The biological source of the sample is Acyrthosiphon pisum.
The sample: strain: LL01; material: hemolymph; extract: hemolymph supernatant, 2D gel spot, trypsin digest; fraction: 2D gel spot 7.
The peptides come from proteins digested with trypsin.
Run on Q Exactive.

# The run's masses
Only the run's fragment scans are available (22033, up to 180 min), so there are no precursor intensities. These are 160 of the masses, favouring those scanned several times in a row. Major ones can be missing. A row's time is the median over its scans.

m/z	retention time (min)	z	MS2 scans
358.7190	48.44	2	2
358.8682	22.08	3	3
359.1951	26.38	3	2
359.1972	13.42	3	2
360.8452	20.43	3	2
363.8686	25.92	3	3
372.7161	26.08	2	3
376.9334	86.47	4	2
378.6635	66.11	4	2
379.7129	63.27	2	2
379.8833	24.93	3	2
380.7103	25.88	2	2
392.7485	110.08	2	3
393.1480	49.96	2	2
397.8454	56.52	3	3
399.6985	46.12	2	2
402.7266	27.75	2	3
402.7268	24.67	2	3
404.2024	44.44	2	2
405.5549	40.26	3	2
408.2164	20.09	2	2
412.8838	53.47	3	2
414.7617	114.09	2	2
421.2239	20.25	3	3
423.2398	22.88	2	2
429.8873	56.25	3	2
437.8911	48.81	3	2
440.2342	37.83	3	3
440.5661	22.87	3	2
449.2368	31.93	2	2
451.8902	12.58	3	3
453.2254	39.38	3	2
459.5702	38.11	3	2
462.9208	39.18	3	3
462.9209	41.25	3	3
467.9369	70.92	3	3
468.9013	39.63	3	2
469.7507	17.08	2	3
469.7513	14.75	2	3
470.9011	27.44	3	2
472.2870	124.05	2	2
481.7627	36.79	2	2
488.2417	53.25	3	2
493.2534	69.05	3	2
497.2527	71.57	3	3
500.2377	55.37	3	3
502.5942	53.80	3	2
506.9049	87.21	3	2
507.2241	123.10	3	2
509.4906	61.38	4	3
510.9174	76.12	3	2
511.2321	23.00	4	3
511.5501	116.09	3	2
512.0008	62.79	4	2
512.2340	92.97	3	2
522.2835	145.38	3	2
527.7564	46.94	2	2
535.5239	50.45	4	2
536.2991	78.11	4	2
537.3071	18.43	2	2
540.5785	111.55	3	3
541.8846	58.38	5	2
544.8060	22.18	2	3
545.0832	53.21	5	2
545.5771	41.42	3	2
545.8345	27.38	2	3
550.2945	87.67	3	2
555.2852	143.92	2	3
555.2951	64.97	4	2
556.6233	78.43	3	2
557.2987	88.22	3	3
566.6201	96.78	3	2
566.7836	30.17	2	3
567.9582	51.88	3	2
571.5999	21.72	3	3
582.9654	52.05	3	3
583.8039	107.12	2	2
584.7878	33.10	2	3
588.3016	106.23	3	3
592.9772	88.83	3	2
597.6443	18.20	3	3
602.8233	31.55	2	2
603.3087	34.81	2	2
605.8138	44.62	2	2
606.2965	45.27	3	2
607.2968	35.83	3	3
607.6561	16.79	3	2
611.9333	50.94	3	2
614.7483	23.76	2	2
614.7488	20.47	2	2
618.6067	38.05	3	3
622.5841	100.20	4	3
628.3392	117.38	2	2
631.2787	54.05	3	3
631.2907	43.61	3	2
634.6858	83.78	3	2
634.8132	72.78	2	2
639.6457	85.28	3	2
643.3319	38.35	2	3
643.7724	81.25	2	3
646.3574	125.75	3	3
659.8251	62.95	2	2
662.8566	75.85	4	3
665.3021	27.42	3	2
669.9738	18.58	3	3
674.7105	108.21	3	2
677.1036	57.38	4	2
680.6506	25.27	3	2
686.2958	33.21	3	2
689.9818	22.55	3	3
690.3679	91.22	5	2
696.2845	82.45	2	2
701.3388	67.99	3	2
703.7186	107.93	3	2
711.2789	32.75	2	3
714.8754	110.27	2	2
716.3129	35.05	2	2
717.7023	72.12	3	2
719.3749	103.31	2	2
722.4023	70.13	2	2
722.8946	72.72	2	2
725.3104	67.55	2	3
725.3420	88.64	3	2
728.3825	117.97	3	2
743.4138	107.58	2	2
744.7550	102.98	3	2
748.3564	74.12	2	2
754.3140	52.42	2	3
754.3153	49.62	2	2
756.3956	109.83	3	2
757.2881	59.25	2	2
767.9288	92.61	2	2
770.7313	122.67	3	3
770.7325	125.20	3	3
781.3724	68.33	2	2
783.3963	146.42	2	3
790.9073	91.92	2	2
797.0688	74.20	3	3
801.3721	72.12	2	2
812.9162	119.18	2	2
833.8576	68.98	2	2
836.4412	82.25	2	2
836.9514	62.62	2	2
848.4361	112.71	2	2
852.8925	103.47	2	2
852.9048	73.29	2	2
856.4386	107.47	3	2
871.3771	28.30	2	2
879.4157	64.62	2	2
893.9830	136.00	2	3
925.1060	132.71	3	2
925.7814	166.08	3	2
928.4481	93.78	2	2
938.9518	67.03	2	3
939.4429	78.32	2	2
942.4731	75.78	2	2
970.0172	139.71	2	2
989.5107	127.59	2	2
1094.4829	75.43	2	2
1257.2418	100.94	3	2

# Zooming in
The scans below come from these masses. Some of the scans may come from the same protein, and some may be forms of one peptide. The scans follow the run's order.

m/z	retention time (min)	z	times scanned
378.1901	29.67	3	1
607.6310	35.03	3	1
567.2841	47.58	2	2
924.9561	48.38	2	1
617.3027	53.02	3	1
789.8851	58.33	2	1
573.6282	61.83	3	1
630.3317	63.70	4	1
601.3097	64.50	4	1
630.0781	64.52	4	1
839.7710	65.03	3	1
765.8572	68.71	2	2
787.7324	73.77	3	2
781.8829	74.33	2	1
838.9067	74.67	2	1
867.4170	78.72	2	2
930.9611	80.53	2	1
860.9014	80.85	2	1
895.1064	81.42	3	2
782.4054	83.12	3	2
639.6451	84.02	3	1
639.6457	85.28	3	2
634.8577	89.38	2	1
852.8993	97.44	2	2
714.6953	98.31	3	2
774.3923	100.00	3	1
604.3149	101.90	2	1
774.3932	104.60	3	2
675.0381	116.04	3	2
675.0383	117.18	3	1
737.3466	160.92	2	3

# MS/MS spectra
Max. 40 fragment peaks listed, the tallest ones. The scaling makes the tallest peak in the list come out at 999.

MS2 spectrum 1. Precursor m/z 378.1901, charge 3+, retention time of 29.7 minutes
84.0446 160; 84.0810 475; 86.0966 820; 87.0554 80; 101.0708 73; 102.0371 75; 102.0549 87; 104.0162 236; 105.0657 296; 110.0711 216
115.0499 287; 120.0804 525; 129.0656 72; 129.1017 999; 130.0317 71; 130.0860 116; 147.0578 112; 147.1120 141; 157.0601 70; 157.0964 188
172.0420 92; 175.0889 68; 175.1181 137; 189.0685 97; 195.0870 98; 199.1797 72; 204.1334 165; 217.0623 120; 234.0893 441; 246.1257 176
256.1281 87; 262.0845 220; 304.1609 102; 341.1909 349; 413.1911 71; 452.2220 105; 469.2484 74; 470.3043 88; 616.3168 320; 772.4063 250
Interpreted peaks: 147.1120 [y1 +K]; 204.1334 [y2 +G]; 341.1909 [y3 +H]; 469.2484 [y4 +Q]; 616.3168 [y5 +F]; 772.4063 [y7 +GV]; 262.0845 [b2 +SC[+71.0371]]; 129.1017 [y1-18]; 130.0860 [y1-17]; 452.2220 [y4-17]; 234.0893 [a2]; 413.1911 [FQH internal]; 84.0446 [immonium Q-17]; 84.0810 [immonium K-17]; 101.0708 [immonium Q]; 110.0711 [immonium H]; 120.0804 [immonium F]
First choice: SC[+71.0371]VGVFQHGK
How sure: secure
Alternative assignments: none found

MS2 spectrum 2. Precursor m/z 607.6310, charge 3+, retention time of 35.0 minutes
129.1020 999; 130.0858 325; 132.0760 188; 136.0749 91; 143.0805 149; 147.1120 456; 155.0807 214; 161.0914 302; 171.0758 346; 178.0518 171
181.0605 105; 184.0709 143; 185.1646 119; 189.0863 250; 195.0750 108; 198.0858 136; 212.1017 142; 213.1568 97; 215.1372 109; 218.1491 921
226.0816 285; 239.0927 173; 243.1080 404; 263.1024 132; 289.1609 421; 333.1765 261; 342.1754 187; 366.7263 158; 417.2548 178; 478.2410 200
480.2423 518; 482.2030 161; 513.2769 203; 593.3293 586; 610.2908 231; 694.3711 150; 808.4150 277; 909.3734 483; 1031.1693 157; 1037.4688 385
Interpreted peaks: 147.1120 [y1 +K]; 218.1491 [y2 +A]; 333.1765 [y3 +D]; 480.2423 [y4 +F]; 593.3293 [y5 +I]; 694.3711 [y6 +T]; 808.4150 [y7 +N]; 129.1020 [y1-18]; 130.0858 [y1-17]; 342.1754 [NQV internal]
First choice: KNQVAM[+15.9949]NPNNTIFDAK
How sure: probable
Alternative assignments: none found

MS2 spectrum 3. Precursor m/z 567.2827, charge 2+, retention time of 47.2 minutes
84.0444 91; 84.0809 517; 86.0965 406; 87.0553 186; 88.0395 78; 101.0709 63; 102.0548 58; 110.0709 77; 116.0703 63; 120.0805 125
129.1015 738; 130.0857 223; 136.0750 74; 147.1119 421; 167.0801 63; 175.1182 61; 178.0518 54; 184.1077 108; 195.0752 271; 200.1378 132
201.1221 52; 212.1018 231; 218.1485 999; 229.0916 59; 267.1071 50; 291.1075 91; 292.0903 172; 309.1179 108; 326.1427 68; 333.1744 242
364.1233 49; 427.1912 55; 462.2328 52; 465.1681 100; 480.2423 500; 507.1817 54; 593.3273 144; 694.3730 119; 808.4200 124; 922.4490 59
Relative to scan 2, this peptide measures about 687.32 Da lighter. The peaks in common include that scan's y1, y2, y3, y4, y5, y6 and y7.
Interpreted peaks: 147.1119 [y1 +K]; 218.1485 [y2 +A]; 333.1744 [y3 +D]; 480.2423 [y4 +F]; 593.3273 [y5 +I]; 694.3730 [y6 +T]; 808.4200 [y7 +N]; 922.4490 [y8 +N]; 212.1018 [b2 +NP]; 326.1427 [b3 +N]; 129.1015 [y1-18]; 130.0857 [y1-17]; 200.1378 [y2-18]; 201.1221 [y2-17]; 462.2328 [y4-18]; 195.0752 [b2-17]; 309.1179 [b3-17]; 87.0553 [a1]; 184.1077 [a2]; 229.0916 [NN internal]; 427.1912 [PNNT internal]; 84.0809 [immonium K-17]; 86.0965 [immonium L/I]; 88.0395 [immonium D]; 120.0805 [immonium F]
First choice: NPNNTIFDAK
How sure: secure
Alternative assignments: none found

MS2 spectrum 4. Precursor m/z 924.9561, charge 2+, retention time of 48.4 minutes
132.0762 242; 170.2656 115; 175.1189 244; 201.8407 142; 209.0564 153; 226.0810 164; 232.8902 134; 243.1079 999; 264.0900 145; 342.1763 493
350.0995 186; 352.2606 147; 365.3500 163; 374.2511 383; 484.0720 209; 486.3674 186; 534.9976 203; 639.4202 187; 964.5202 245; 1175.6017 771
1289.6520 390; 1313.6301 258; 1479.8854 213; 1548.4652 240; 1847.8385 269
Interpreted peaks: 175.1189 [y1 +R]; 374.2511 [y3 +AK]; 964.5202 [y8]; 1175.6017 [y10 +PN]; 1289.6520 [y11 +N]; 243.1079 [b2 +NQ]; 342.1763 [b3 +V]; 226.0810 [b2-17]
First choice: NQVAM[+15.9949]NPNNTIFDAKR
How sure: probable
Alternative assignments: none found

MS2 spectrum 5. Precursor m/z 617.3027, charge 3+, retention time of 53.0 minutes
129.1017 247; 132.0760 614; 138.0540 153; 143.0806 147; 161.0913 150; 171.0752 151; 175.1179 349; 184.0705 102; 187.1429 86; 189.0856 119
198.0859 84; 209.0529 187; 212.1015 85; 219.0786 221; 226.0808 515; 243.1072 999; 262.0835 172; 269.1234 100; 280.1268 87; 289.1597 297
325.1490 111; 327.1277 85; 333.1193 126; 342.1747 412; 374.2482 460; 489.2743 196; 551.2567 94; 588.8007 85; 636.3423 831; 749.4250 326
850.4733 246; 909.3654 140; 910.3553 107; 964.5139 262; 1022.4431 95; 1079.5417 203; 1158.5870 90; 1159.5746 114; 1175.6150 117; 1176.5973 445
Against scan 4, this peptide measures about 0.99 Da heavier. The peaks in common include scan 4's b2, b3, y1, y3 and y8. Moved by the same mass: that scan's y10 to 1176.5973.
Interpreted peaks: 175.1179 [y1 +R]; 374.2482 [y3 +AK]; 489.2743 [y4 +D]; 636.3423 [y5 +F]; 749.4250 [y6 +I]; 850.4733 [y7 +T]; 964.5139 [y8 +N]; 1079.5417 [y9 +N[+0.9840]]; 1176.5973 [y10 +P]; 588.8007 [y10^2+]; 243.1072 [b2 +NQ]; 342.1747 [b3 +V]; 1158.5870 [y10-18]; 1159.5746 [y10-17]; 226.0808 [b2-17]; 325.1490 [b3-17]; 212.1015 [NP internal]; 219.0786 [AM[+15.9949] internal]; 262.0835 [M[+15.9949]N internal]; 327.1277 [NPN[+0.9840] internal]; 333.1193 [AM[+15.9949]N internal]
First choice: NQVAM[+15.9949]NPN[+0.9840]NTIFDAKR
How sure: probable
Alternative assignments: NQVAM[+15.9949]NPNN[+0.9840]TIFDAKR - outside chance
Same sequence; the site is what is uncertain.

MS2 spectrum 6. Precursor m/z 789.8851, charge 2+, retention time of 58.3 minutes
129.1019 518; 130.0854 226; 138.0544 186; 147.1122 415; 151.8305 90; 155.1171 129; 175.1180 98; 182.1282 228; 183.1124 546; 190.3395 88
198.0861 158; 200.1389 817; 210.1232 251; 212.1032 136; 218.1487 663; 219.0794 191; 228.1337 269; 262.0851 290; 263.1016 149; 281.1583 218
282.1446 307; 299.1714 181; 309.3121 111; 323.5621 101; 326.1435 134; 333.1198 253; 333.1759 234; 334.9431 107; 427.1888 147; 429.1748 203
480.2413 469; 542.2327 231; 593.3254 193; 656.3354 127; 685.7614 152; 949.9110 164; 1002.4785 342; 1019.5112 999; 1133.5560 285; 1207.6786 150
Relative to scan 2, the neutral mass is about 242.12 Da lighter. Recurring here: that scan's y1, y2, y3, y4 and y5.
Interpreted peaks: 147.1122 [y1 +K]; 218.1487 [y2 +A]; 333.1759 [y3 +D]; 480.2413 [y4 +F]; 593.3254 [y5 +I]; 1019.5112 [y9]; 1133.5560 [y10 +N]; 228.1337 [b2 +QV]; 299.1714 [b3 +A]; 129.1019 [y1-18]; 130.0854 [y1-17]; 1002.4785 [y9-17]; 210.1232 [b2-18]; 281.1583 [b3-18]; 282.1446 [b3-17]; 429.1748 [b4-17]; 542.2327 [b5-18]; 200.1389 [a2]; 212.1032 [NP internal]; 219.0794 [AM[+15.9949] internal]; 262.0851 [M[+15.9949]N internal]; 263.1016 [FD internal]; 326.1435 [NPN internal]; 333.1198 [AM[+15.9949]N internal]; 427.1888 [PNNT internal]
First choice: QVAM[+15.9949]NPNNTIFDAK
How sure: secure
Alternative assignments: none found

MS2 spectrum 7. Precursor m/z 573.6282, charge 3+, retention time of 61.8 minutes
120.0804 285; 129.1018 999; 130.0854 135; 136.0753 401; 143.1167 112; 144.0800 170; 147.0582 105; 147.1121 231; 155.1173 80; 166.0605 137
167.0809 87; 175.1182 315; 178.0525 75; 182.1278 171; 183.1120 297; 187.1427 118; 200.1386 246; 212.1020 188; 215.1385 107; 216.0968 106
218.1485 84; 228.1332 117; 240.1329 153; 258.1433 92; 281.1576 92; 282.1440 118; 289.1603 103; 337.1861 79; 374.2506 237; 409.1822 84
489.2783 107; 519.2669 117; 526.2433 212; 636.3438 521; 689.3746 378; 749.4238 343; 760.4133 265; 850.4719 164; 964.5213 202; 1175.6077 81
Compared with scan 4, the neutral mass is about 130.03 Da lighter. The peaks in common include scan 4's y1, y3, y8 and y10.
Interpreted peaks: 175.1182 [y1 +R]; 374.2506 [y3 +AK]; 489.2783 [y4 +D]; 636.3438 [y5 +F]; 749.4238 [y6 +I]; 850.4719 [y7 +T]; 964.5213 [y8 +N]; 1175.6077 [y10 +PN]; 228.1332 [b2 +QV]; 281.1576 [b3-18]; 282.1440 [b3-17]; 526.2433 [b5-18]; 200.1386 [a2]; 120.0804 [immonium F]
First choice: QVAMNPNNTIFDAKR
How sure: secure
Alternative assignments: none found

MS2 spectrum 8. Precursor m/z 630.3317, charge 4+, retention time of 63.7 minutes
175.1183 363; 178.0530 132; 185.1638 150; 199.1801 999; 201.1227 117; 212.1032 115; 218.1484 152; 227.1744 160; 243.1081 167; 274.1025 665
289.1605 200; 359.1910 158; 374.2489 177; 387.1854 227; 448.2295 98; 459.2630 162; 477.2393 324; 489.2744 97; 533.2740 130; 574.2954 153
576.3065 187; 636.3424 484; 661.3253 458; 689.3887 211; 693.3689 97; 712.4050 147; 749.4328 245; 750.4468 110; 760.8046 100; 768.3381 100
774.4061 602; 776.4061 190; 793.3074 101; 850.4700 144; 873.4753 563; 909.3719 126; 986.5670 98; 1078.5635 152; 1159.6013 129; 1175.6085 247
Interpreted peaks: 175.1183 [y1 +R]; 374.2489 [y3 +AK]; 489.2744 [y4 +D]; 636.3424 [y5 +F]; 749.4328 [y6 +I]; 850.4700 [y7 +T]; 1078.5635 [y9 +NN]; 1175.6085 [y10 +P]; 227.1744 [b2 +LI]; 199.1801 [a2]
First choice: LIGDAAKNQVAM[+15.9949]NPNNTIFDAKR isolated at M+1
How sure: probable
Alternative assignments: none found

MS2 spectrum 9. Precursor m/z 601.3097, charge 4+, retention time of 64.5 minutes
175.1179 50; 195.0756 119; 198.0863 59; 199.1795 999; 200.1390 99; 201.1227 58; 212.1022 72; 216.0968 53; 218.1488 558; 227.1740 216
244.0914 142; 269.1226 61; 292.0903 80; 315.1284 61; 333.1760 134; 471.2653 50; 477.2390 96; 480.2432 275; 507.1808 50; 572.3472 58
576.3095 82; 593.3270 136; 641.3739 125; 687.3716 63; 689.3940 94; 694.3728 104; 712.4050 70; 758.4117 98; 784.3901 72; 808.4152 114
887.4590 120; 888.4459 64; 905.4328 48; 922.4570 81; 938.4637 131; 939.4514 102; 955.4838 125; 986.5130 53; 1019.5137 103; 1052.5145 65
Interpreted peaks: 218.1488 [y2 +AK]; 333.1760 [y3 +D]; 480.2432 [y4 +F]; 593.3270 [y5 +I]; 694.3728 [y6 +T]; 808.4152 [y7 +N]; 922.4570 [y8 +N]; 1019.5137 [y9 +P]; 938.4637 [y17^2+]; 200.1390 [y2-18]; 201.1227 [y2-17]; 244.0914 [GDA internal]; 315.1284 [GDAA internal]
First choice: [+57.0215]-LIGDAAKNQVAMNPNNTIFDAK
How sure: outside chance
Alternative assignments: none found

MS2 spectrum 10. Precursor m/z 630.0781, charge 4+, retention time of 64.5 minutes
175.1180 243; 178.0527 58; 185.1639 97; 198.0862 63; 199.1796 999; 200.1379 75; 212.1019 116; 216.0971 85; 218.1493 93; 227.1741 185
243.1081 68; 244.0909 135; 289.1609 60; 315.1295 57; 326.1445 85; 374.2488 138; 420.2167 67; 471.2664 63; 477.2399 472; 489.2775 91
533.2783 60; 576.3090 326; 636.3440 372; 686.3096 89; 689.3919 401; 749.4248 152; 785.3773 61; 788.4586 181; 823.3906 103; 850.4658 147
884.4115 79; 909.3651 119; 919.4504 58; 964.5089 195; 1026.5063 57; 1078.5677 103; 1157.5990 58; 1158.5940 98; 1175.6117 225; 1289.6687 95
Relative to scan 4, this peptide measures about 668.39 Da heavier. Recurring here: scan 4's y1, y3, y8, y10 and y11.
Interpreted peaks: 175.1180 [y1 +R]; 374.2488 [y3 +AK]; 489.2775 [y4 +D]; 636.3440 [y5 +F]; 749.4248 [y6 +I]; 850.4658 [y7 +T]; 964.5089 [y8 +N]; 1078.5677 [y9 +N]; 1175.6117 [y10 +P]; 1289.6687 [y11 +N]; 227.1741 [b2 +LI]; 471.2664 [y4-18]; 1157.5990 [y10-18]; 1158.5940 [y10-17]; 199.1796 [a2]; 198.0862 [NT-18 internal]; 200.1379 [AK internal]; 212.1019 [NP internal]; 216.0971 [NT internal]; 243.1081 [NQ internal]; 244.0909 [GDA internal]; 315.1295 [GDAA internal]; 326.1445 [NPN internal]
First choice: LIGDAAKNQVAM[+15.9949]NPNNTIFDAKR
How sure: secure
Alternative assignments: none found

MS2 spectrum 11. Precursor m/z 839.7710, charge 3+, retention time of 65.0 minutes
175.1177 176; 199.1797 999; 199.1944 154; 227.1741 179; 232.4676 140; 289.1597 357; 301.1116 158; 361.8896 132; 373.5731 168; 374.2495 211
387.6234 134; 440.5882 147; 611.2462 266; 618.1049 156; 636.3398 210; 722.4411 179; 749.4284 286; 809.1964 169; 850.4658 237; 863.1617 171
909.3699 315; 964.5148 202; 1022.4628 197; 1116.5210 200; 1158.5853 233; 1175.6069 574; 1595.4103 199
The same neutral mass as scan 10, at another charge. The peaks in common include scan 10's b2, y1, y3, y5, y6, y7, y8 and y10.
Interpreted peaks: 175.1177 [y1 +R]; 374.2495 [y3 +AK]; 636.3398 [y5 +FD]; 749.4284 [y6 +I]; 850.4658 [y7 +T]; 964.5148 [y8 +N]; 1175.6069 [y10 +PN]; 227.1741 [b2 +LI]; 1158.5853 [y10-17]; 199.1797 [a2]
First choice: LIGDAAKNQVAM[+15.9949]NPNNTIFDAKR
How sure: probable
Alternative assignments: none found

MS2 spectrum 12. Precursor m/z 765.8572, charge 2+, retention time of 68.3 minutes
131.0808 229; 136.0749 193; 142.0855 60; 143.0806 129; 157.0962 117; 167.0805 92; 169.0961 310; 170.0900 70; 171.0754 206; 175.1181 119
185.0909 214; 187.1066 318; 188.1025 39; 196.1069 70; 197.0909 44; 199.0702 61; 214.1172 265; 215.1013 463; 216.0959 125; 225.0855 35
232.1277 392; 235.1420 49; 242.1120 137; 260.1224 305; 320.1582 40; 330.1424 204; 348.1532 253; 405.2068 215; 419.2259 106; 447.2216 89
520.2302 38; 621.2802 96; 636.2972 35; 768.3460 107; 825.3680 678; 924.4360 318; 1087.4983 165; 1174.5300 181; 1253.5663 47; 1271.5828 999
Interpreted peaks: 175.1181 [y1 +R]; 405.2068 [y3 +TE]; 520.2302 [y4 +D]; 621.2802 [y5 +T]; 768.3460 [y6 +F]; 825.3680 [y7 +G]; 924.4360 [y8 +V]; 1087.4983 [y9 +Y]; 1174.5300 [y10 +S]; 1271.5828 [y11 +P]; 636.2972 [y11^2+]; 260.1224 [b2 +[+57.0215]-TT]; 1253.5663 [y11-18]; 242.1120 [b2-18]; 131.0808 [a1]; 232.1277 [a2]; 157.0962 [VG internal]; 167.0805 [PS-18 internal]; 185.0909 [PS internal]; 320.1582 [YVG internal]; 330.1424 [PSY-18 internal]; 348.1532 [PSY internal]; 447.2216 [PSYV internal]; 136.0749 [immonium Y]
First choice: [+57.0215]-TTPSYVGFTDTER
How sure: favoured
Alternative assignments: none found

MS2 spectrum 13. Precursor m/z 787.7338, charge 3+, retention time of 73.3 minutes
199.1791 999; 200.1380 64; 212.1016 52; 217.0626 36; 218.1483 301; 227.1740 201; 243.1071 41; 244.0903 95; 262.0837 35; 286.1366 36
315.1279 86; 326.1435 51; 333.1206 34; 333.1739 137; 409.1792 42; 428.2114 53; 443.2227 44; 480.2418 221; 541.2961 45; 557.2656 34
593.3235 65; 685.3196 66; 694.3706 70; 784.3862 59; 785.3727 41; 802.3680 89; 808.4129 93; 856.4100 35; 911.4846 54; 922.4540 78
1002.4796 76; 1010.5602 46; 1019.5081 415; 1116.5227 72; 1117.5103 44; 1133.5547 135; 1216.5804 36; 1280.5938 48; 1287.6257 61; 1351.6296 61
Relative to scan 10, the neutral mass is about 156.10 Da lighter. Shared peaks include that scan's b2. Moved by the same mass: that scan's y3 to 218.1483 (y2 here), y4 to 333.1739 (y3 here), y5 to 480.2418 (y4 here), y6 to 593.3235 (y5 here), y7 to 694.3706 (y6 here).
Interpreted peaks: 218.1483 [y2 +AK]; 333.1739 [y3 +D]; 480.2418 [y4 +F]; 593.3235 [y5 +I]; 694.3706 [y6 +T]; 808.4129 [y7 +N]; 922.4540 [y8 +N]; 1019.5081 [y9 +P]; 1133.5547 [y10 +N]; 1280.5938 [y11 +M[+15.9949]]; 1351.6296 [y12 +A]; 227.1740 [b2 +LI]; 541.2961 [b6]; 911.4846 [b9 +KNQ]; 1010.5602 [b10 +V]; 200.1380 [y2-18]; 1002.4796 [y9-17]; 1116.5227 [y10-17]; 1216.5804 [y11-64]; 1287.6257 [y12-64]; 199.1791 [a2]; 212.1016 [NP internal]; 243.1071 [NQ internal]; 244.0903 [GDA internal]; 262.0837 [M[+15.9949]N internal]; 286.1366 [IGD internal]; 315.1279 [GDAA internal]; 326.1435 [NPN internal]; 333.1206 [AM[+15.9949]N internal]; 443.2227 [NNTI internal]
First choice: LIGDAAKNQVAM[+15.9949]NPNNTIFDAK
How sure: secure
Alternative assignments: none found

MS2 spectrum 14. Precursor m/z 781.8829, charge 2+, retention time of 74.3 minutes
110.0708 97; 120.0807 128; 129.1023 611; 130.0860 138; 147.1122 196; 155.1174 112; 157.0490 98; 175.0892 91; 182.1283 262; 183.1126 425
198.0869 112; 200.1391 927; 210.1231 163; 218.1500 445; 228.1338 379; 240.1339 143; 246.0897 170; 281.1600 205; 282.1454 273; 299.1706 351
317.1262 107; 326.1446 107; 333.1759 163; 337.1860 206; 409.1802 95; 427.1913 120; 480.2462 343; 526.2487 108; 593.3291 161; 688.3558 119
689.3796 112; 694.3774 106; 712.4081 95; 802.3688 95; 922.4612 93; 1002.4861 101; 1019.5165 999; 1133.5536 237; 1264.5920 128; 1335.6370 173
Compared with scan 6, this peptide measures about 16.00 Da lighter. Recurring here: scan 6's b3, y1, y2, y3, y4, y5, y9 and y10.
Interpreted peaks: 147.1122 [y1 +K]; 218.1500 [y2 +A]; 333.1759 [y3 +D]; 480.2462 [y4 +F]; 593.3291 [y5 +I]; 694.3774 [y6 +T]; 922.4612 [y8 +NN]; 1019.5165 [y9 +P]; 1133.5536 [y10 +N]; 1264.5920 [y11 +M]; 1335.6370 [y12 +A]; 228.1338 [b2 +QV]; 299.1706 [b3 +A]; 129.1023 [y1-18]; 130.0860 [y1-17]; 1002.4861 [y9-17]; 210.1231 [b2-18]; 281.1600 [b3-18]; 282.1454 [b3-17]; 526.2487 [b5-18]; 200.1391 [a2]; 246.0897 [MN internal]; 317.1262 [AMN internal]; 326.1446 [NPN internal]; 427.1913 [PNNT internal]; 120.0807 [immonium F]
First choice: QVAMNPNNTIFDAK
How sure: secure
Alternative assignments: none found

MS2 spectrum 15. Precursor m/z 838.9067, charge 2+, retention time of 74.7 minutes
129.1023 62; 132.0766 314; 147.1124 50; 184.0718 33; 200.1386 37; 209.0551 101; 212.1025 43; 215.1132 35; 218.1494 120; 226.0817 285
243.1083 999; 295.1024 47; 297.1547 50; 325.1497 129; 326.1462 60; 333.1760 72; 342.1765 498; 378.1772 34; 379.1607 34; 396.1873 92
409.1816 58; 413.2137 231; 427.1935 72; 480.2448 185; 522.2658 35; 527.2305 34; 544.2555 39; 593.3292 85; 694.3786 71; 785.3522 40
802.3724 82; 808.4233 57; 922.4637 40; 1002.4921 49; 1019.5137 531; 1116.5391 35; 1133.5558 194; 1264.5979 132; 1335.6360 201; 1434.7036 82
Compared with scan 14, this peptide measures about 114.05 Da heavier. Recurring here: that scan's y4, y5, y6, y8, y9, y10, y11 and y12. Shifted by that mass: scan 14's b2 to 342.1765 (b3 here), b3 to 413.2137 (b4 here).
Interpreted peaks: 147.1124 [y1 +K]; 218.1494 [y2 +A]; 333.1760 [y3 +D]; 480.2448 [y4 +F]; 593.3292 [y5 +I]; 694.3786 [y6 +T]; 808.4233 [y7 +N]; 922.4637 [y8 +N]; 1019.5137 [y9 +P]; 1133.5558 [y10 +N]; 1264.5979 [y11 +M]; 1335.6360 [y12 +A]; 1434.7036 [y13 +V]; 243.1083 [b2 +NQ]; 342.1765 [b3 +V]; 413.2137 [b4 +A]; 544.2555 [b5 +M]; 129.1023 [y1-18]; 200.1386 [y2-18]; 1002.4921 [y9-17]; 1116.5391 [y10-17]; 226.0817 [b2-17]; 325.1497 [b3-17]; 396.1873 [b4-17]; 527.2305 [b5-17]; 215.1132 [a2]; 212.1025 [NP internal]; 326.1462 [NPN internal]; 427.1935 [PNNT internal]
First choice: NQVAMNPNNTIFDAK
How sure: secure
Alternative assignments: none found

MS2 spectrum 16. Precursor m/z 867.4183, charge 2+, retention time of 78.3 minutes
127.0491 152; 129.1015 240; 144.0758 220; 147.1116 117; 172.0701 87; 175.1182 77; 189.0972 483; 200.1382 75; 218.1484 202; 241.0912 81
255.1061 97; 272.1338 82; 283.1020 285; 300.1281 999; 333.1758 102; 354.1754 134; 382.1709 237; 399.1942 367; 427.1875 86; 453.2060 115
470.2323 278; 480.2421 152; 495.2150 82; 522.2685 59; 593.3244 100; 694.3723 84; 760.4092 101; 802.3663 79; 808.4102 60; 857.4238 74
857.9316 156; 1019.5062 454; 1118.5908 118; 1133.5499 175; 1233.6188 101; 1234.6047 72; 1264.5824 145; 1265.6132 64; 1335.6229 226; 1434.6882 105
Against scan 15, this peptide measures about 57.02 Da heavier. The peaks in common include that scan's y5, y6, y7, y9, y10, y11, y12 and y13. Shifted by that mass: scan 15's b2 to 300.1281, b3 to 399.1942, b4 to 470.2323.
Interpreted peaks: 147.1116 [y1 +K]; 218.1484 [y2 +A]; 333.1758 [y3 +D]; 480.2421 [y4 +F]; 593.3244 [y5 +I]; 694.3723 [y6 +T]; 808.4102 [y7 +N]; 1019.5062 [y9 +PN]; 1133.5499 [y10 +N]; 1264.5824 [y11 +M]; 1335.6229 [y12 +A]; 1434.6882 [y13 +V]; 172.0701 [b1 +[+57.0215]-N]; 300.1281 [b2 +Q]; 399.1942 [b3 +V]; 470.2323 [b4 +A]; 129.1015 [y1-18]; 200.1382 [y2-18]; 283.1020 [b2-17]; 382.1709 [b3-17]; 453.2060 [b4-17]; 144.0758 [a1]; 272.1338 [a2]; 427.1875 [PNNT internal]
First choice: [+57.0215]-NQVAMNPNNTIFDAK
How sure: probable
Alternative assignments: none found

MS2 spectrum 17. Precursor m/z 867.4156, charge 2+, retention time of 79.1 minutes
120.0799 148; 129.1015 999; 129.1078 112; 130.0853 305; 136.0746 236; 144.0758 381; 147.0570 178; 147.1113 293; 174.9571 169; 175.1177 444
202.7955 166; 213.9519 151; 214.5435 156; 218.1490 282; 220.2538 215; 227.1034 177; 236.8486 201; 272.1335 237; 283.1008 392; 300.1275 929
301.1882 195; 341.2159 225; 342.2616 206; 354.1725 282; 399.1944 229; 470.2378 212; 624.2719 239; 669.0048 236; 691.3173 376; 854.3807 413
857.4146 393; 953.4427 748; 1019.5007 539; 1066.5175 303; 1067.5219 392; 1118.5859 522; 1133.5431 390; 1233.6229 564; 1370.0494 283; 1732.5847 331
Same precursor as scan 16. Recurring here: that scan's b2, b3, b4, y1, y2, y9 and y10.
Interpreted peaks: 147.1113 [y1 +K]; 218.1490 [y2 +A]; 1019.5007 [y9]; 1133.5431 [y10 +N]; 300.1275 [b2 +[+57.0215]-NQ]; 399.1944 [b3 +V]; 470.2378 [b4 +A]; 129.1015 [y1-18]; 130.0853 [y1-17]; 624.2719 [y11-17^2+]; 283.1008 [b2-17]; 144.0758 [a1]; 272.1335 [a2]; 120.0799 [immonium F]
First choice: [+57.0215]-NQVAMNPNNTIFDAK
How sure: favoured
Alternative assignments: none found

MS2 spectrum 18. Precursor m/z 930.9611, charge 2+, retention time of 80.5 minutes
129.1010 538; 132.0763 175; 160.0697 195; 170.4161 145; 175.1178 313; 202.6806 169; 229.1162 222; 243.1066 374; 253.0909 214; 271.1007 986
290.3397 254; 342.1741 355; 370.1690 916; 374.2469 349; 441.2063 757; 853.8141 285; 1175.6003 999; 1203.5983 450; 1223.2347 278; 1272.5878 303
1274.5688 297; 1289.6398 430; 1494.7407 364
Interpreted peaks: 175.1178 [y1 +R]; 374.2469 [y3 +AK]; 1175.6003 [y10]; 1289.6398 [y11 +N]; 271.1007 [b2 +[+27.9949]-NQ]; 370.1690 [b3 +V]; 441.2063 [b4 +A]; 253.0909 [b2-18]; 243.1066 [a2]; 342.1741 [a3]
First choice: [+27.9949]-NQVAMNPNNTIFDAKR
How sure: outside chance
Alternative assignments: none found

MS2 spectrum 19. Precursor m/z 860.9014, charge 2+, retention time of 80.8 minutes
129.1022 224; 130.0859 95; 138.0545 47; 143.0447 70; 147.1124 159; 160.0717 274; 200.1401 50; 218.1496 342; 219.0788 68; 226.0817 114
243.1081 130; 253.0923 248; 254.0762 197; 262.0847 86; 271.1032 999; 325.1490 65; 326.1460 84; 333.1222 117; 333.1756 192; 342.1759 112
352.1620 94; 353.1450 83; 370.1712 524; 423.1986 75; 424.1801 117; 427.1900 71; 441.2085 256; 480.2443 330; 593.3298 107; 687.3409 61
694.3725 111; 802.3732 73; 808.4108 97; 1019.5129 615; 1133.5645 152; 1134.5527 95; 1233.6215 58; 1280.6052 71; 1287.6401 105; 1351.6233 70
Compared with scan 15, this peptide measures about 43.99 Da heavier. Recurring here: that scan's y2, y3, y4, y5, y6, y7, y9 and y10.
Interpreted peaks: 147.1124 [y1 +K]; 218.1496 [y2 +A]; 333.1756 [y3 +D]; 480.2443 [y4 +F]; 593.3298 [y5 +I]; 694.3725 [y6 +T]; 808.4108 [y7 +N]; 1019.5129 [y9 +PN]; 1133.5645 [y10 +N]; 1351.6233 [y12 +AM[+15.9949]]; 143.0447 [b1 +[+27.9949]-N]; 271.1032 [b2 +Q]; 370.1712 [b3 +V]; 441.2085 [b4 +A]; 129.1022 [y1-18]; 130.0859 [y1-17]; 200.1401 [y2-18]; 253.0923 [b2-18]; 254.0762 [b2-17]; 352.1620 [b3-18]; 353.1450 [b3-17]; 423.1986 [b4-18]; 424.1801 [b4-17]; 243.1081 [a2]; 342.1759 [a3]; 219.0788 [AM[+15.9949] internal]; 262.0847 [M[+15.9949]N internal]; 326.1460 [NPN internal]; 333.1222 [AM[+15.9949]N internal]; 427.1900 [PNNT internal]; 687.3409 [PNNTIF internal]
First choice: [+27.9949]-NQVAM[+15.9949]NPNNTIFDAK
How sure: favoured
Alternative assignments: none found

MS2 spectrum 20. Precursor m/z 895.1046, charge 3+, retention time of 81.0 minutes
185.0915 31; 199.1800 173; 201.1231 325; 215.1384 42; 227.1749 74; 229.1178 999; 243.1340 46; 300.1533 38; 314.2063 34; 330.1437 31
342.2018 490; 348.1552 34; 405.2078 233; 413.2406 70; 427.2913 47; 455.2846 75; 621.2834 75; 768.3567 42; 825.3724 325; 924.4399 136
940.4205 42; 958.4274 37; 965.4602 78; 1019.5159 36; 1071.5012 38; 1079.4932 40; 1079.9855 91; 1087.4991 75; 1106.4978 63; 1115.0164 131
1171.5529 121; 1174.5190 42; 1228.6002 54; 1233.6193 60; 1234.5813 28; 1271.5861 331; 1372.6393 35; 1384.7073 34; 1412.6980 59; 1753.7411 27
Interpreted peaks: 405.2078 [y3 +TER]; 621.2834 [y5 +TD]; 768.3567 [y6 +F]; 825.3724 [y7 +G]; 924.4399 [y8 +V]; 1087.4991 [y9 +Y]; 1271.5861 [y11 +PS]; 1372.6393 [y12 +T]; 1079.4932 [y19^2+]; 1115.0164 [y20^2+ +A]; 1171.5529 [y21^2+ +I]; 229.1178 [b2 +VE]; 342.2018 [b3 +I]; 455.2846 [b4 +I]; 1412.6980 [b13]; 1106.4978 [y20-17^2+]; 201.1231 [a2]; 314.2063 [a3]; 427.2913 [a4]; 1384.7073 [a13]; 185.0915 [PS internal]; 199.1800 [II-28 internal]; 215.1384 [EI-28 internal]; 227.1749 [II internal]; 243.1340 [EI internal]; 300.1533 [TTP internal]; 330.1437 [PSY-18 internal]; 348.1552 [PSY internal]; 1079.9855 [y19^2+ M+1]
First choice: VEIIANDQGNRTTPSYVGFTDTER
How sure: secure
Alternative assignments: none found

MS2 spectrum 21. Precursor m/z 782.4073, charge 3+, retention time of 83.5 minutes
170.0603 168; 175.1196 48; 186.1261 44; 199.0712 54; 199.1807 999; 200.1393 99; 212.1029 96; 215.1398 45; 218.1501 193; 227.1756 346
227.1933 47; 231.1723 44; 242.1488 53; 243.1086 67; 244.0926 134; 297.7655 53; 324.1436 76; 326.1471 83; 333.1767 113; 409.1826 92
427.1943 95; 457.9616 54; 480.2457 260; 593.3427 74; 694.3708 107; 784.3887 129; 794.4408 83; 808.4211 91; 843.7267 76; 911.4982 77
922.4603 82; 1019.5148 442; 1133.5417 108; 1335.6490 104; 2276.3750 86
Relative to scan 13, this peptide measures about 15.98 Da lighter. The peaks in common include scan 13's b9, y2, y3, y4, y6, y7, y8 and y9. Moved by the same mass: scan 13's y12 to 1335.6490.
Interpreted peaks: 218.1501 [y2 +AK]; 333.1767 [y3 +D]; 480.2457 [y4 +F]; 694.3708 [y6 +TI]; 808.4211 [y7 +N]; 922.4603 [y8 +N]; 1019.5148 [y9 +P]; 1335.6490 [y12 +AMN]; 227.1756 [b2 +LI]; 911.4982 [b9]; 200.1393 [y2-18]; 199.1807 [a2]; 212.1029 [NP internal]; 215.1398 [TI internal]; 243.1086 [NQ internal]; 244.0926 [GDA internal]; 326.1471 [NPN internal]; 427.1943 [PNNT internal]
First choice: LIGDAAKNQVAMNPNNTIFDAK
How sure: probable
Alternative assignments: none found

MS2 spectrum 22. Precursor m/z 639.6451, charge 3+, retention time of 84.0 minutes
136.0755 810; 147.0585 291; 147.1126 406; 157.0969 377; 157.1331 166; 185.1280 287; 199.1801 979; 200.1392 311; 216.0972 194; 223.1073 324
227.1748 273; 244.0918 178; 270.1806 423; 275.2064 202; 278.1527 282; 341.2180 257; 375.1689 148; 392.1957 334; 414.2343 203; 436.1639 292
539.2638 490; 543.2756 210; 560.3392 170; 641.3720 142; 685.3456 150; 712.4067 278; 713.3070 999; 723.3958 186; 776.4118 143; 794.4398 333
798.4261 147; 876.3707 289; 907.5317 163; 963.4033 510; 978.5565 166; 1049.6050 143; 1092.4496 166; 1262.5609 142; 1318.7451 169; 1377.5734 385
Interpreted peaks: 147.1126 [y1 +K]; 278.1527 [y2 +M]; 392.1957 [y3 +N]; 539.2638 [y4 +F]; 713.3070 [y5 +C[+71.0371]]; 876.3707 [y6 +Y]; 963.4033 [y7 +S]; 1092.4496 [y8 +E]; 1262.5609 [y10 +GL]; 1377.5734 [y11 +N[+0.9840]]; 157.0969 [b2 +GV]; 270.1806 [b3 +I]; 341.2180 [b4 +A]; 375.1689 [y3-17]; 157.1331 [IA-28 internal]; 185.1280 [IA internal]; 200.1392 [AK internal]; 414.2343 [KN[+0.9840]GL internal]; 436.1639 [C[+71.0371]FN internal]; 136.0755 [immonium Y]
First choice: GVIAAKN[+0.9840]GLESYC[+71.0371]FNMK
How sure: favoured
Alternative assignments: none found

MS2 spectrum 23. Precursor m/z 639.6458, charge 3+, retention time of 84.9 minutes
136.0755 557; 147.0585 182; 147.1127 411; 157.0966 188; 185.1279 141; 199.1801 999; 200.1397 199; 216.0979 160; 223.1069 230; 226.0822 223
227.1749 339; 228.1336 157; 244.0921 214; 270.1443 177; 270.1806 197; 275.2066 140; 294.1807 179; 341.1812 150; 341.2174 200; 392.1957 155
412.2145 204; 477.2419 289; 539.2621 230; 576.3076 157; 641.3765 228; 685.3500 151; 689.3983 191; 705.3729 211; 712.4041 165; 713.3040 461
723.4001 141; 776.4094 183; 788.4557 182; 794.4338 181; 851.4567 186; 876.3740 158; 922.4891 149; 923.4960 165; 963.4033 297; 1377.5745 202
Interpreted peaks: 147.1127 [y1 +K]; 392.1957 [y3 +NM]; 539.2621 [y4 +F]; 713.3040 [y5 +C[+71.0371]]; 876.3740 [y6 +Y]; 963.4033 [y7 +S]; 1377.5745 [y11]; 157.0966 [b2 +GV]; 270.1806 [b3 +I]; 341.2174 [b4 +A]; 712.4041 [b8]; 136.0755 [immonium Y]
First choice: GVIAAKN[+0.9840]GLESYC[+71.0371]FNMK
How sure: probable
Alternative assignments: none found

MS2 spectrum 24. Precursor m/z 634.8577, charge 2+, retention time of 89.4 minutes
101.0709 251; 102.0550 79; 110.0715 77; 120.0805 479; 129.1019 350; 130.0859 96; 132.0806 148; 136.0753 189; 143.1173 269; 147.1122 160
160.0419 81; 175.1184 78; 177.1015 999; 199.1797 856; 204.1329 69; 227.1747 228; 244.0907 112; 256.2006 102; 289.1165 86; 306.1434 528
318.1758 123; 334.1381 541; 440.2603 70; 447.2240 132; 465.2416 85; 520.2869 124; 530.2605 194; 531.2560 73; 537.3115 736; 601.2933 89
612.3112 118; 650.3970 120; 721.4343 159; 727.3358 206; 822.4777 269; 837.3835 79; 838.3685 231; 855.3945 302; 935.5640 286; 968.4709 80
Interpreted peaks: 175.1184 [y1 +R]; 440.2603 [y4 +PAP]; 537.3115 [y5 +P]; 650.3970 [y6 +I]; 721.4343 [y7 +A]; 822.4777 [y8 +T]; 935.5640 [y9 +L]; 334.1381 [b2 +[+57.0215]-FE]; 447.2240 [b3 +L]; 520.2869 [y5-17]; 530.2605 [b4-18]; 601.2933 [b5-18]; 177.1015 [a1]; 306.1434 [a2]; 102.0550 [immonium E]; 120.0805 [immonium F]
First choice: [+57.0215]-FELTAIPPAPR
How sure: favoured
Alternative assignments: none found

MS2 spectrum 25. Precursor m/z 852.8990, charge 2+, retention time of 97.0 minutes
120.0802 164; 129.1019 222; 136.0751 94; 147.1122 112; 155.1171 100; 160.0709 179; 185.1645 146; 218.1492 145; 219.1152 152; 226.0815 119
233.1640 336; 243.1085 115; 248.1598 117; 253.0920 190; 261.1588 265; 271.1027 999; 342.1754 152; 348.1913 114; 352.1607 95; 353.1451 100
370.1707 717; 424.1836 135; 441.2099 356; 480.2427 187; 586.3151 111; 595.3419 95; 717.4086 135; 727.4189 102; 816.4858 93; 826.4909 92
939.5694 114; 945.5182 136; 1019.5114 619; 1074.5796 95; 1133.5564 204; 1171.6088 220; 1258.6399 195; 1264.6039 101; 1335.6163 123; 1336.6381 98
Compared with scan 15, the neutral mass is about 27.98 Da heavier. Recurring here: that scan's y1, y2, y4, y9, y10 and y11. Moved by the same mass: that scan's b3 to 370.1707, b4 to 441.2099.
Interpreted peaks: 147.1122 [y1 +K]; 218.1492 [y2 +A]; 480.2427 [y4 +FD]; 1019.5114 [y9]; 1133.5564 [y10 +N]; 1264.6039 [y11 +M]; 271.1027 [b2 +[+27.9949]-NQ]; 370.1707 [b3 +V]; 441.2099 [b4 +A]; 129.1019 [y1-18]; 253.0920 [b2-18]; 352.1607 [b3-18]; 353.1451 [b3-17]; 424.1836 [b4-17]; 243.1085 [a2]; 342.1754 [a3]; 233.1640 [IF-28 internal]; 261.1588 [IF internal]; 120.0802 [immonium F]
First choice: [+27.9949]-NQVAMNPNNTIFDAK
How sure: favoured
Alternative assignments: none found

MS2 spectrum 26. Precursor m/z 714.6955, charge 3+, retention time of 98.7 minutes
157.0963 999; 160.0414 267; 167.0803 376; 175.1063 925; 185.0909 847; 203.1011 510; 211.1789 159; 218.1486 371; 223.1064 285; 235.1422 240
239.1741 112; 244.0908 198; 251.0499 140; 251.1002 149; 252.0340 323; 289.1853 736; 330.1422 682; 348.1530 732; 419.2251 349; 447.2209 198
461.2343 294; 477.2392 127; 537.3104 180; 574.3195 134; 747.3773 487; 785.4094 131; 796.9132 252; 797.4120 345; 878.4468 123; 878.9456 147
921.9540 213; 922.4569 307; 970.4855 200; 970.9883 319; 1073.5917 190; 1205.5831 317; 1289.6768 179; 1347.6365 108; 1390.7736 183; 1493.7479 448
Interpreted peaks: 218.1486 [y2 +AK]; 289.1853 [y3 +A]; 461.2343 [y5 +GD]; 574.3195 [y6 +I]; 1073.5917 [y10]; 1289.6768 [y12 +TD]; 1493.7479 [y14 +GF]; 747.3773 [y14^2+]; 796.9132 [y15^2+ +V]; 878.4468 [y16^2+ +Y]; 921.9540 [y17^2+ +S]; 970.4855 [y18^2+ +P]; 203.1011 [b2 +TT]; 185.0909 [b2-18]; 175.1063 [a2]; 157.0963 [VG internal]; 223.1064 [SY-28 internal]; 244.0908 [GDA internal]; 251.1002 [SY internal]; 330.1422 [PSY-18 internal]; 348.1530 [PSY internal]; 447.2209 [PSYV internal]; 797.4120 [y15^2+ M+1]; 878.9456 [y16^2+ M+1]; 922.4569 [y17^2+ M+1]; 970.9883 [y18^2+ M+1]
First choice: TTPSYVGFTDTERLIGDAAK
How sure: secure
Alternative assignments: none found

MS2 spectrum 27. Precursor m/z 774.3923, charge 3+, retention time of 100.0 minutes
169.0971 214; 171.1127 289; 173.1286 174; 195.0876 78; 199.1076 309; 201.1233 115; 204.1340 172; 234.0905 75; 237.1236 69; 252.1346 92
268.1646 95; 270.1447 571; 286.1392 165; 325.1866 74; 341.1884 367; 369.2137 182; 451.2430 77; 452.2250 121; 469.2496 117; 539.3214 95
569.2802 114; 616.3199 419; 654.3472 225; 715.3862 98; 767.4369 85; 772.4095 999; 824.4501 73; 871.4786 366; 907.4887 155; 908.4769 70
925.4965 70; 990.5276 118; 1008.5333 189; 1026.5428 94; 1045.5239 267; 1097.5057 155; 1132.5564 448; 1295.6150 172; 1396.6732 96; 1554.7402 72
Relative to scan 1, the neutral mass is about 1188.61 Da heavier. The peaks in common include that scan's y2, y3, y4, y5 and y7.
Interpreted peaks: 204.1340 [y2 +GK]; 341.1884 [y3 +H]; 469.2496 [y4 +Q]; 616.3199 [y5 +F]; 715.3862 [y6 +V]; 772.4095 [y7 +G]; 871.4786 [y8 +V]; 1045.5239 [y9 +C[+71.0371]]; 1132.5564 [y10 +S]; 1295.6150 [y11 +Y]; 1396.6732 [y12 +T]; 1554.7402 [y14 +GT]; 199.1076 [b2 +TP]; 270.1447 [b3 +A]; 369.2137 [b4 +V]; 539.3214 [b6 +GI]; 654.3472 [b7 +D]; 767.4369 [b8 +L]; 824.4501 [b9 +G]; 925.4965 [b10 +T]; 1026.5428 [b11 +T]; 451.2430 [y4-18]; 452.2250 [y4-17]; 252.1346 [b3-18]; 907.4887 [b10-18]; 1008.5333 [b11-18]; 171.1127 [a2]; 169.0971 [PA internal]; 195.0876 [HG internal]; 268.1646 [PAV internal]; 286.1392 [GID internal]; 325.1866 [PAVG internal]
First choice: TPAVGIDLGTTYSC[+71.0371]VGVFQHGK
How sure: probable
Alternative assignments: none found

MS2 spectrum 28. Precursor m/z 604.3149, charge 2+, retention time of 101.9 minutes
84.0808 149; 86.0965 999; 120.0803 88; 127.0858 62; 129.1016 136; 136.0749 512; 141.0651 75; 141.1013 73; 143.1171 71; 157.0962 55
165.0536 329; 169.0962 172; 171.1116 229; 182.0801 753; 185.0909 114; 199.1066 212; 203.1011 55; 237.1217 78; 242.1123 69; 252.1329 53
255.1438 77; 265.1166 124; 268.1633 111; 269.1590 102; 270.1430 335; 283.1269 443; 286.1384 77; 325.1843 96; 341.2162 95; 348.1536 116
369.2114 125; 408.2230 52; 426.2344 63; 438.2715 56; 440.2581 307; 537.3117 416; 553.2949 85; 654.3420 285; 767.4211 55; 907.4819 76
Against scan 27, the neutral mass is about 1113.54 Da lighter. Shared peaks include that scan's b2, b3, b4, b7 and b8. Moved by the same mass: that scan's y11 to 182.0801 (y1 here), y12 to 283.1269 (y2 here).
Interpreted peaks: 182.0801 [y1 +Y]; 283.1269 [y2 +T]; 199.1066 [b2 +TP]; 270.1430 [b3 +A]; 369.2114 [b4 +V]; 426.2344 [b5 +G]; 654.3420 [b7 +ID]; 767.4211 [b8 +L]; 265.1166 [y2-18]; 252.1329 [b3-18]; 408.2230 [b5-18]; 907.4819 [b10-18]; 171.1116 [a2]; 341.2162 [a4]; 129.1016 [VG-28 internal]; 141.1013 [PA-28 internal]; 157.0962 [VG internal]; 169.0962 [PA internal]; 185.0909 [TT-18 internal]; 203.1011 [TT internal]; 268.1633 [PAV internal]; 286.1384 [GID internal]; 325.1843 [PAVG internal]; 438.2715 [PAVGI internal]; 553.2949 [PAVGID internal]; 86.0965 [immonium L/I]; 136.0749 [immonium Y]
First choice: TPAVGIDLGTTY
How sure: secure
Alternative assignments: none found

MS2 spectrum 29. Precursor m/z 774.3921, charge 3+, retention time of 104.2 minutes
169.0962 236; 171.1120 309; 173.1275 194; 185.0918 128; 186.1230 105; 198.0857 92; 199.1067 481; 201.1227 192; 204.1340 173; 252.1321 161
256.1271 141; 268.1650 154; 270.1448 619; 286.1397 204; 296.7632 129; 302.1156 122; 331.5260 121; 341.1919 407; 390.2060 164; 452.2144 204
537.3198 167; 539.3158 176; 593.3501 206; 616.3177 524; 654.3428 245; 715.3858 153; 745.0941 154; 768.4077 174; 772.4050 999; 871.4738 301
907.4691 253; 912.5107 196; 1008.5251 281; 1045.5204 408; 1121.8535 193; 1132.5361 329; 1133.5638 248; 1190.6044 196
Same precursor as scan 27, but 4 min later. Recurring here: that scan's b7, y2, y3, y5, y6, y7, y8 and y9.
Interpreted peaks: 204.1340 [y2 +GK]; 341.1919 [y3 +H]; 616.3177 [y5 +FQ]; 715.3858 [y6 +V]; 772.4050 [y7 +G]; 871.4738 [y8 +V]; 1045.5204 [y9 +C[+71.0371]]; 199.1067 [b2 +TP]; 270.1448 [b3 +A]; 539.3158 [b6 +VGI]; 654.3428 [b7 +D]; 186.1230 [y2-18]; 252.1321 [b3-18]; 1008.5251 [b11-18]; 171.1120 [a2]; 169.0962 [PA internal]; 268.1650 [PAV internal]; 286.1397 [GID internal]
First choice: TPAVGIDLGTTYSC[+71.0371]VGVFQHGK
How sure: secure
Alternative assignments: none found

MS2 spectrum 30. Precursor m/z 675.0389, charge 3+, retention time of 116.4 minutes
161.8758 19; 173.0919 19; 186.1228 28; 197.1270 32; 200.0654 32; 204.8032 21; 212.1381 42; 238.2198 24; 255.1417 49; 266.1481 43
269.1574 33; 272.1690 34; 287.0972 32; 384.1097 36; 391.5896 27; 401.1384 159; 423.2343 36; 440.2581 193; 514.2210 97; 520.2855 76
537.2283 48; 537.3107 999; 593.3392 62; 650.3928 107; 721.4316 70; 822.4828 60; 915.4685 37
Interpreted peaks: 272.1690 [y2 +PR]; 440.2581 [y4 +PA]; 537.3107 [y5 +P]; 269.1574 [y5^2+]; 650.3928 [y6 +I]; 721.4316 [y7 +A]; 822.4828 [y8 +T]; 287.0972 [b2 +[+57.0215]-DN]; 401.1384 [b3 +N]; 514.2210 [b4 +L]; 255.1417 [y2-17]; 423.2343 [y4-17]; 520.2855 [y5-17]; 384.1097 [b3-17]; 173.0919 [TA internal]; 186.1228 [GK internal]; 266.1481 [PPA internal]
First choice: [+57.0215]-DNNLLGKFELTAIPPAPR
How sure: favoured
Alternative assignments: none found

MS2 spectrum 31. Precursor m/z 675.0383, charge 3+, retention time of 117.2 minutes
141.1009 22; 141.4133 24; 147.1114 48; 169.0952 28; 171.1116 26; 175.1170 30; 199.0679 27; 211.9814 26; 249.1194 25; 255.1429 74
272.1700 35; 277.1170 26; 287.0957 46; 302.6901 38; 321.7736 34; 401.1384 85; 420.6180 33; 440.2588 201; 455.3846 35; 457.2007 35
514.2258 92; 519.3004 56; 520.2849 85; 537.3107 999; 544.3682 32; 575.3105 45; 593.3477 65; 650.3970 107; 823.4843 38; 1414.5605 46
Interpreted peaks: 175.1170 [y1 +R]; 272.1700 [y2 +P]; 440.2588 [y4 +PA]; 537.3107 [y5 +P]; 650.3970 [y6 +I]; 287.0957 [b2 +[+57.0215]-DN]; 401.1384 [b3 +N]; 514.2258 [b4 +L]; 255.1429 [y2-17]; 520.2849 [y5-17]; 141.1009 [PA-28 internal]; 169.0952 [PA internal]; 171.1116 [LG internal]; 249.1194 [FE-28 internal]; 277.1170 [FE internal]
First choice: [+57.0215]-DNNLLGKFELTAIPPAPR
How sure: uncertain
Alternative assignments: none found

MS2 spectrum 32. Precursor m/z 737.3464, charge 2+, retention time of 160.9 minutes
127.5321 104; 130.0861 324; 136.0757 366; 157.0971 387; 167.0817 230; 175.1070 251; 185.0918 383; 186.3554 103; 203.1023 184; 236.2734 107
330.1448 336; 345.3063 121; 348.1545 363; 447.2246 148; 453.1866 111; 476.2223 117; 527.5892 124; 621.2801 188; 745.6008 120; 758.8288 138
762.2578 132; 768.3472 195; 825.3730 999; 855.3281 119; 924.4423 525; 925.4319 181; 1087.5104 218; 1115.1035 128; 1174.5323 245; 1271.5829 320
Compared with scan 26, the neutral mass is about 668.39 Da lighter. The peaks in common include scan 26's b2. Moved by the same mass: scan 26's y12 to 621.2801 (y5 here), y14 to 825.3730 (y7 here).
Interpreted peaks: 621.2801 [y5]; 768.3472 [y6 +F]; 825.3730 [y7 +G]; 924.4423 [y8 +V]; 1087.5104 [y9 +Y]; 1174.5323 [y10 +S]; 1271.5829 [y11 +P]; 203.1023 [b2 +TT]; 185.0918 [b2-18]; 175.1070 [a2]; 157.0971 [VG internal]; 330.1448 [PSY-18 internal]; 348.1545 [PSY internal]; 447.2246 [PSYV internal]; 136.0757 [immonium Y]
First choice: TTPSYVGFTDTER
How sure: secure
Alternative assignments: none found

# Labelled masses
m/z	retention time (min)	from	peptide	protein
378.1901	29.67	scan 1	SC[+71.0371]VGVFQHGK	Heat shock 70 kDa protein cognate 4 (A0A8R2A6W2)
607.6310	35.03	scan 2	KNQVAM[+15.9949]NPNNTIFDAK	Heat shock 70 kDa protein cognate 4 (A0A8R2A6W2)
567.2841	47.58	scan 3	NPNNTIFDAK	Heat shock 70 kDa protein cognate 4 (A0A8R2A6W2)
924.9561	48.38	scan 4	NQVAM[+15.9949]NPNNTIFDAKR	Heat shock 70 kDa protein cognate 4 (A0A8R2A6W2)
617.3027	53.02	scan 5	NQVAM[+15.9949]NPN[+0.9840]NTIFDAKR (site uncertain)	Heat shock 70 kDa protein cognate 4 (A0A8R2A6W2)
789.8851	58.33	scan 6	QVAM[+15.9949]NPNNTIFDAK	Heat shock 70 kDa protein cognate 4 (A0A8R2A6W2)
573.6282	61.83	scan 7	QVAMNPNNTIFDAKR	Heat shock 70 kDa protein cognate 4 (A0A8R2A6W2)
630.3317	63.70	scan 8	LIGDAAKNQVAM[+15.9949]NPNNTIFDAKR isolated at M+1	Heat shock 70 kDa protein cognate 4 (A0A8R2A6W2)
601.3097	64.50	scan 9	[+57.0215]-LIGDAAKNQVAMNPNNTIFDAK (only a guess)	Heat shock 70 kDa protein cognate 4 (A0A8R2A6W2), if the peptide is right
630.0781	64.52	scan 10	LIGDAAKNQVAM[+15.9949]NPNNTIFDAKR	Heat shock 70 kDa protein cognate 4 (A0A8R2A6W2)
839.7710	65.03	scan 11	LIGDAAKNQVAM[+15.9949]NPNNTIFDAKR	Heat shock 70 kDa protein cognate 4 (A0A8R2A6W2)
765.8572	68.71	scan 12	[+57.0215]-TTPSYVGFTDTER (uncertain)	Heat shock 70 kDa protein cognate 4 (A0A8R2A6W2), if the peptide is right
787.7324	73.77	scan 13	LIGDAAKNQVAM[+15.9949]NPNNTIFDAK	Heat shock 70 kDa protein cognate 4 (A0A8R2A6W2)
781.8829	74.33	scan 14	QVAMNPNNTIFDAK	Heat shock 70 kDa protein cognate 4 (A0A8R2A6W2)
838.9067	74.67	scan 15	NQVAMNPNNTIFDAK	Heat shock 70 kDa protein cognate 4 (A0A8R2A6W2)
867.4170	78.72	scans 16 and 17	[+57.0215]-NQVAMNPNNTIFDAK	Heat shock 70 kDa protein cognate 4 (A0A8R2A6W2)
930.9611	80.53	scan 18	[+27.9949]-NQVAMNPNNTIFDAKR (only a guess)	Heat shock 70 kDa protein cognate 4 (A0A8R2A6W2), if the peptide is right
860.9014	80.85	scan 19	[+27.9949]-NQVAM[+15.9949]NPNNTIFDAK (uncertain)	Heat shock 70 kDa protein cognate 4 (A0A8R2A6W2), if the peptide is right
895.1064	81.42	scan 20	VEIIANDQGNRTTPSYVGFTDTER	Heat shock 70 kDa protein cognate 4 (A0A8R2A6W2)
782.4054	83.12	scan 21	LIGDAAKNQVAMNPNNTIFDAK	Heat shock 70 kDa protein cognate 4 (A0A8R2A6W2)
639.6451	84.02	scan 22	GVIAAKN[+0.9840]GLESYC[+71.0371]FNMK (uncertain)	a variant or close relative of Heat shock 70 kDa protein cognate 4 (A0A8R2A6W2), if the peptide is right
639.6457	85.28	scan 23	GVIAAKN[+0.9840]GLESYC[+71.0371]FNMK	a variant or close relative of Heat shock 70 kDa protein cognate 4 (A0A8R2A6W2)
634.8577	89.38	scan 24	[+57.0215]-FELTAIPPAPR (uncertain)	a variant or close relative of Heat shock 70 kDa protein cognate 4 (A0A8R2A6W2), if the peptide is right
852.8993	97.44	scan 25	[+27.9949]-NQVAMNPNNTIFDAK (uncertain)	Heat shock 70 kDa protein cognate 4 (A0A8R2A6W2), if the peptide is right
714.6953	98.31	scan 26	TTPSYVGFTDTERLIGDAAK	Heat shock 70 kDa protein cognate 4 (A0A8R2A6W2)
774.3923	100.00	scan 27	TPAVGIDLGTTYSC[+71.0371]VGVFQHGK	Heat shock 70 kDa protein cognate 4 (A0A8R2A6W2)
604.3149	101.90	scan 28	TPAVGIDLGTTY	Heat shock 70 kDa protein cognate 4 (A0A8R2A6W2)
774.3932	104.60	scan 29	TPAVGIDLGTTYSC[+71.0371]VGVFQHGK	Heat shock 70 kDa protein cognate 4 (A0A8R2A6W2)
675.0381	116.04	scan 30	[+57.0215]-DNNLLGKFELTAIPPAPR (uncertain)	a variant or close relative of Heat shock 70 kDa protein cognate 4 (A0A8R2A6W2), if the peptide is right
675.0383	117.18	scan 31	[+57.0215]-DNNLLGKFELTAIPPAPR (only a guess)	a variant or close relative of Heat shock 70 kDa protein cognate 4 (A0A8R2A6W2), if the peptide is right
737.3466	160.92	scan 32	TTPSYVGFTDTER	Heat shock 70 kDa protein cognate 4 (A0A8R2A6W2)

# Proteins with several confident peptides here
- Scans 1, 2, 3, 4, 5, 6, 7, 8, 10, 11, 13, 14, 15, 16, 20, 21, 23, 26, 27, 28, 29 and 32: 15 peptides of Heat shock 70 kDa protein cognate 4 (A0A8R2A6W2) or of its close relatives. Scans 9, 12, 17, 18, 19, 22, 24, 25, 30 and 31 may belong here too.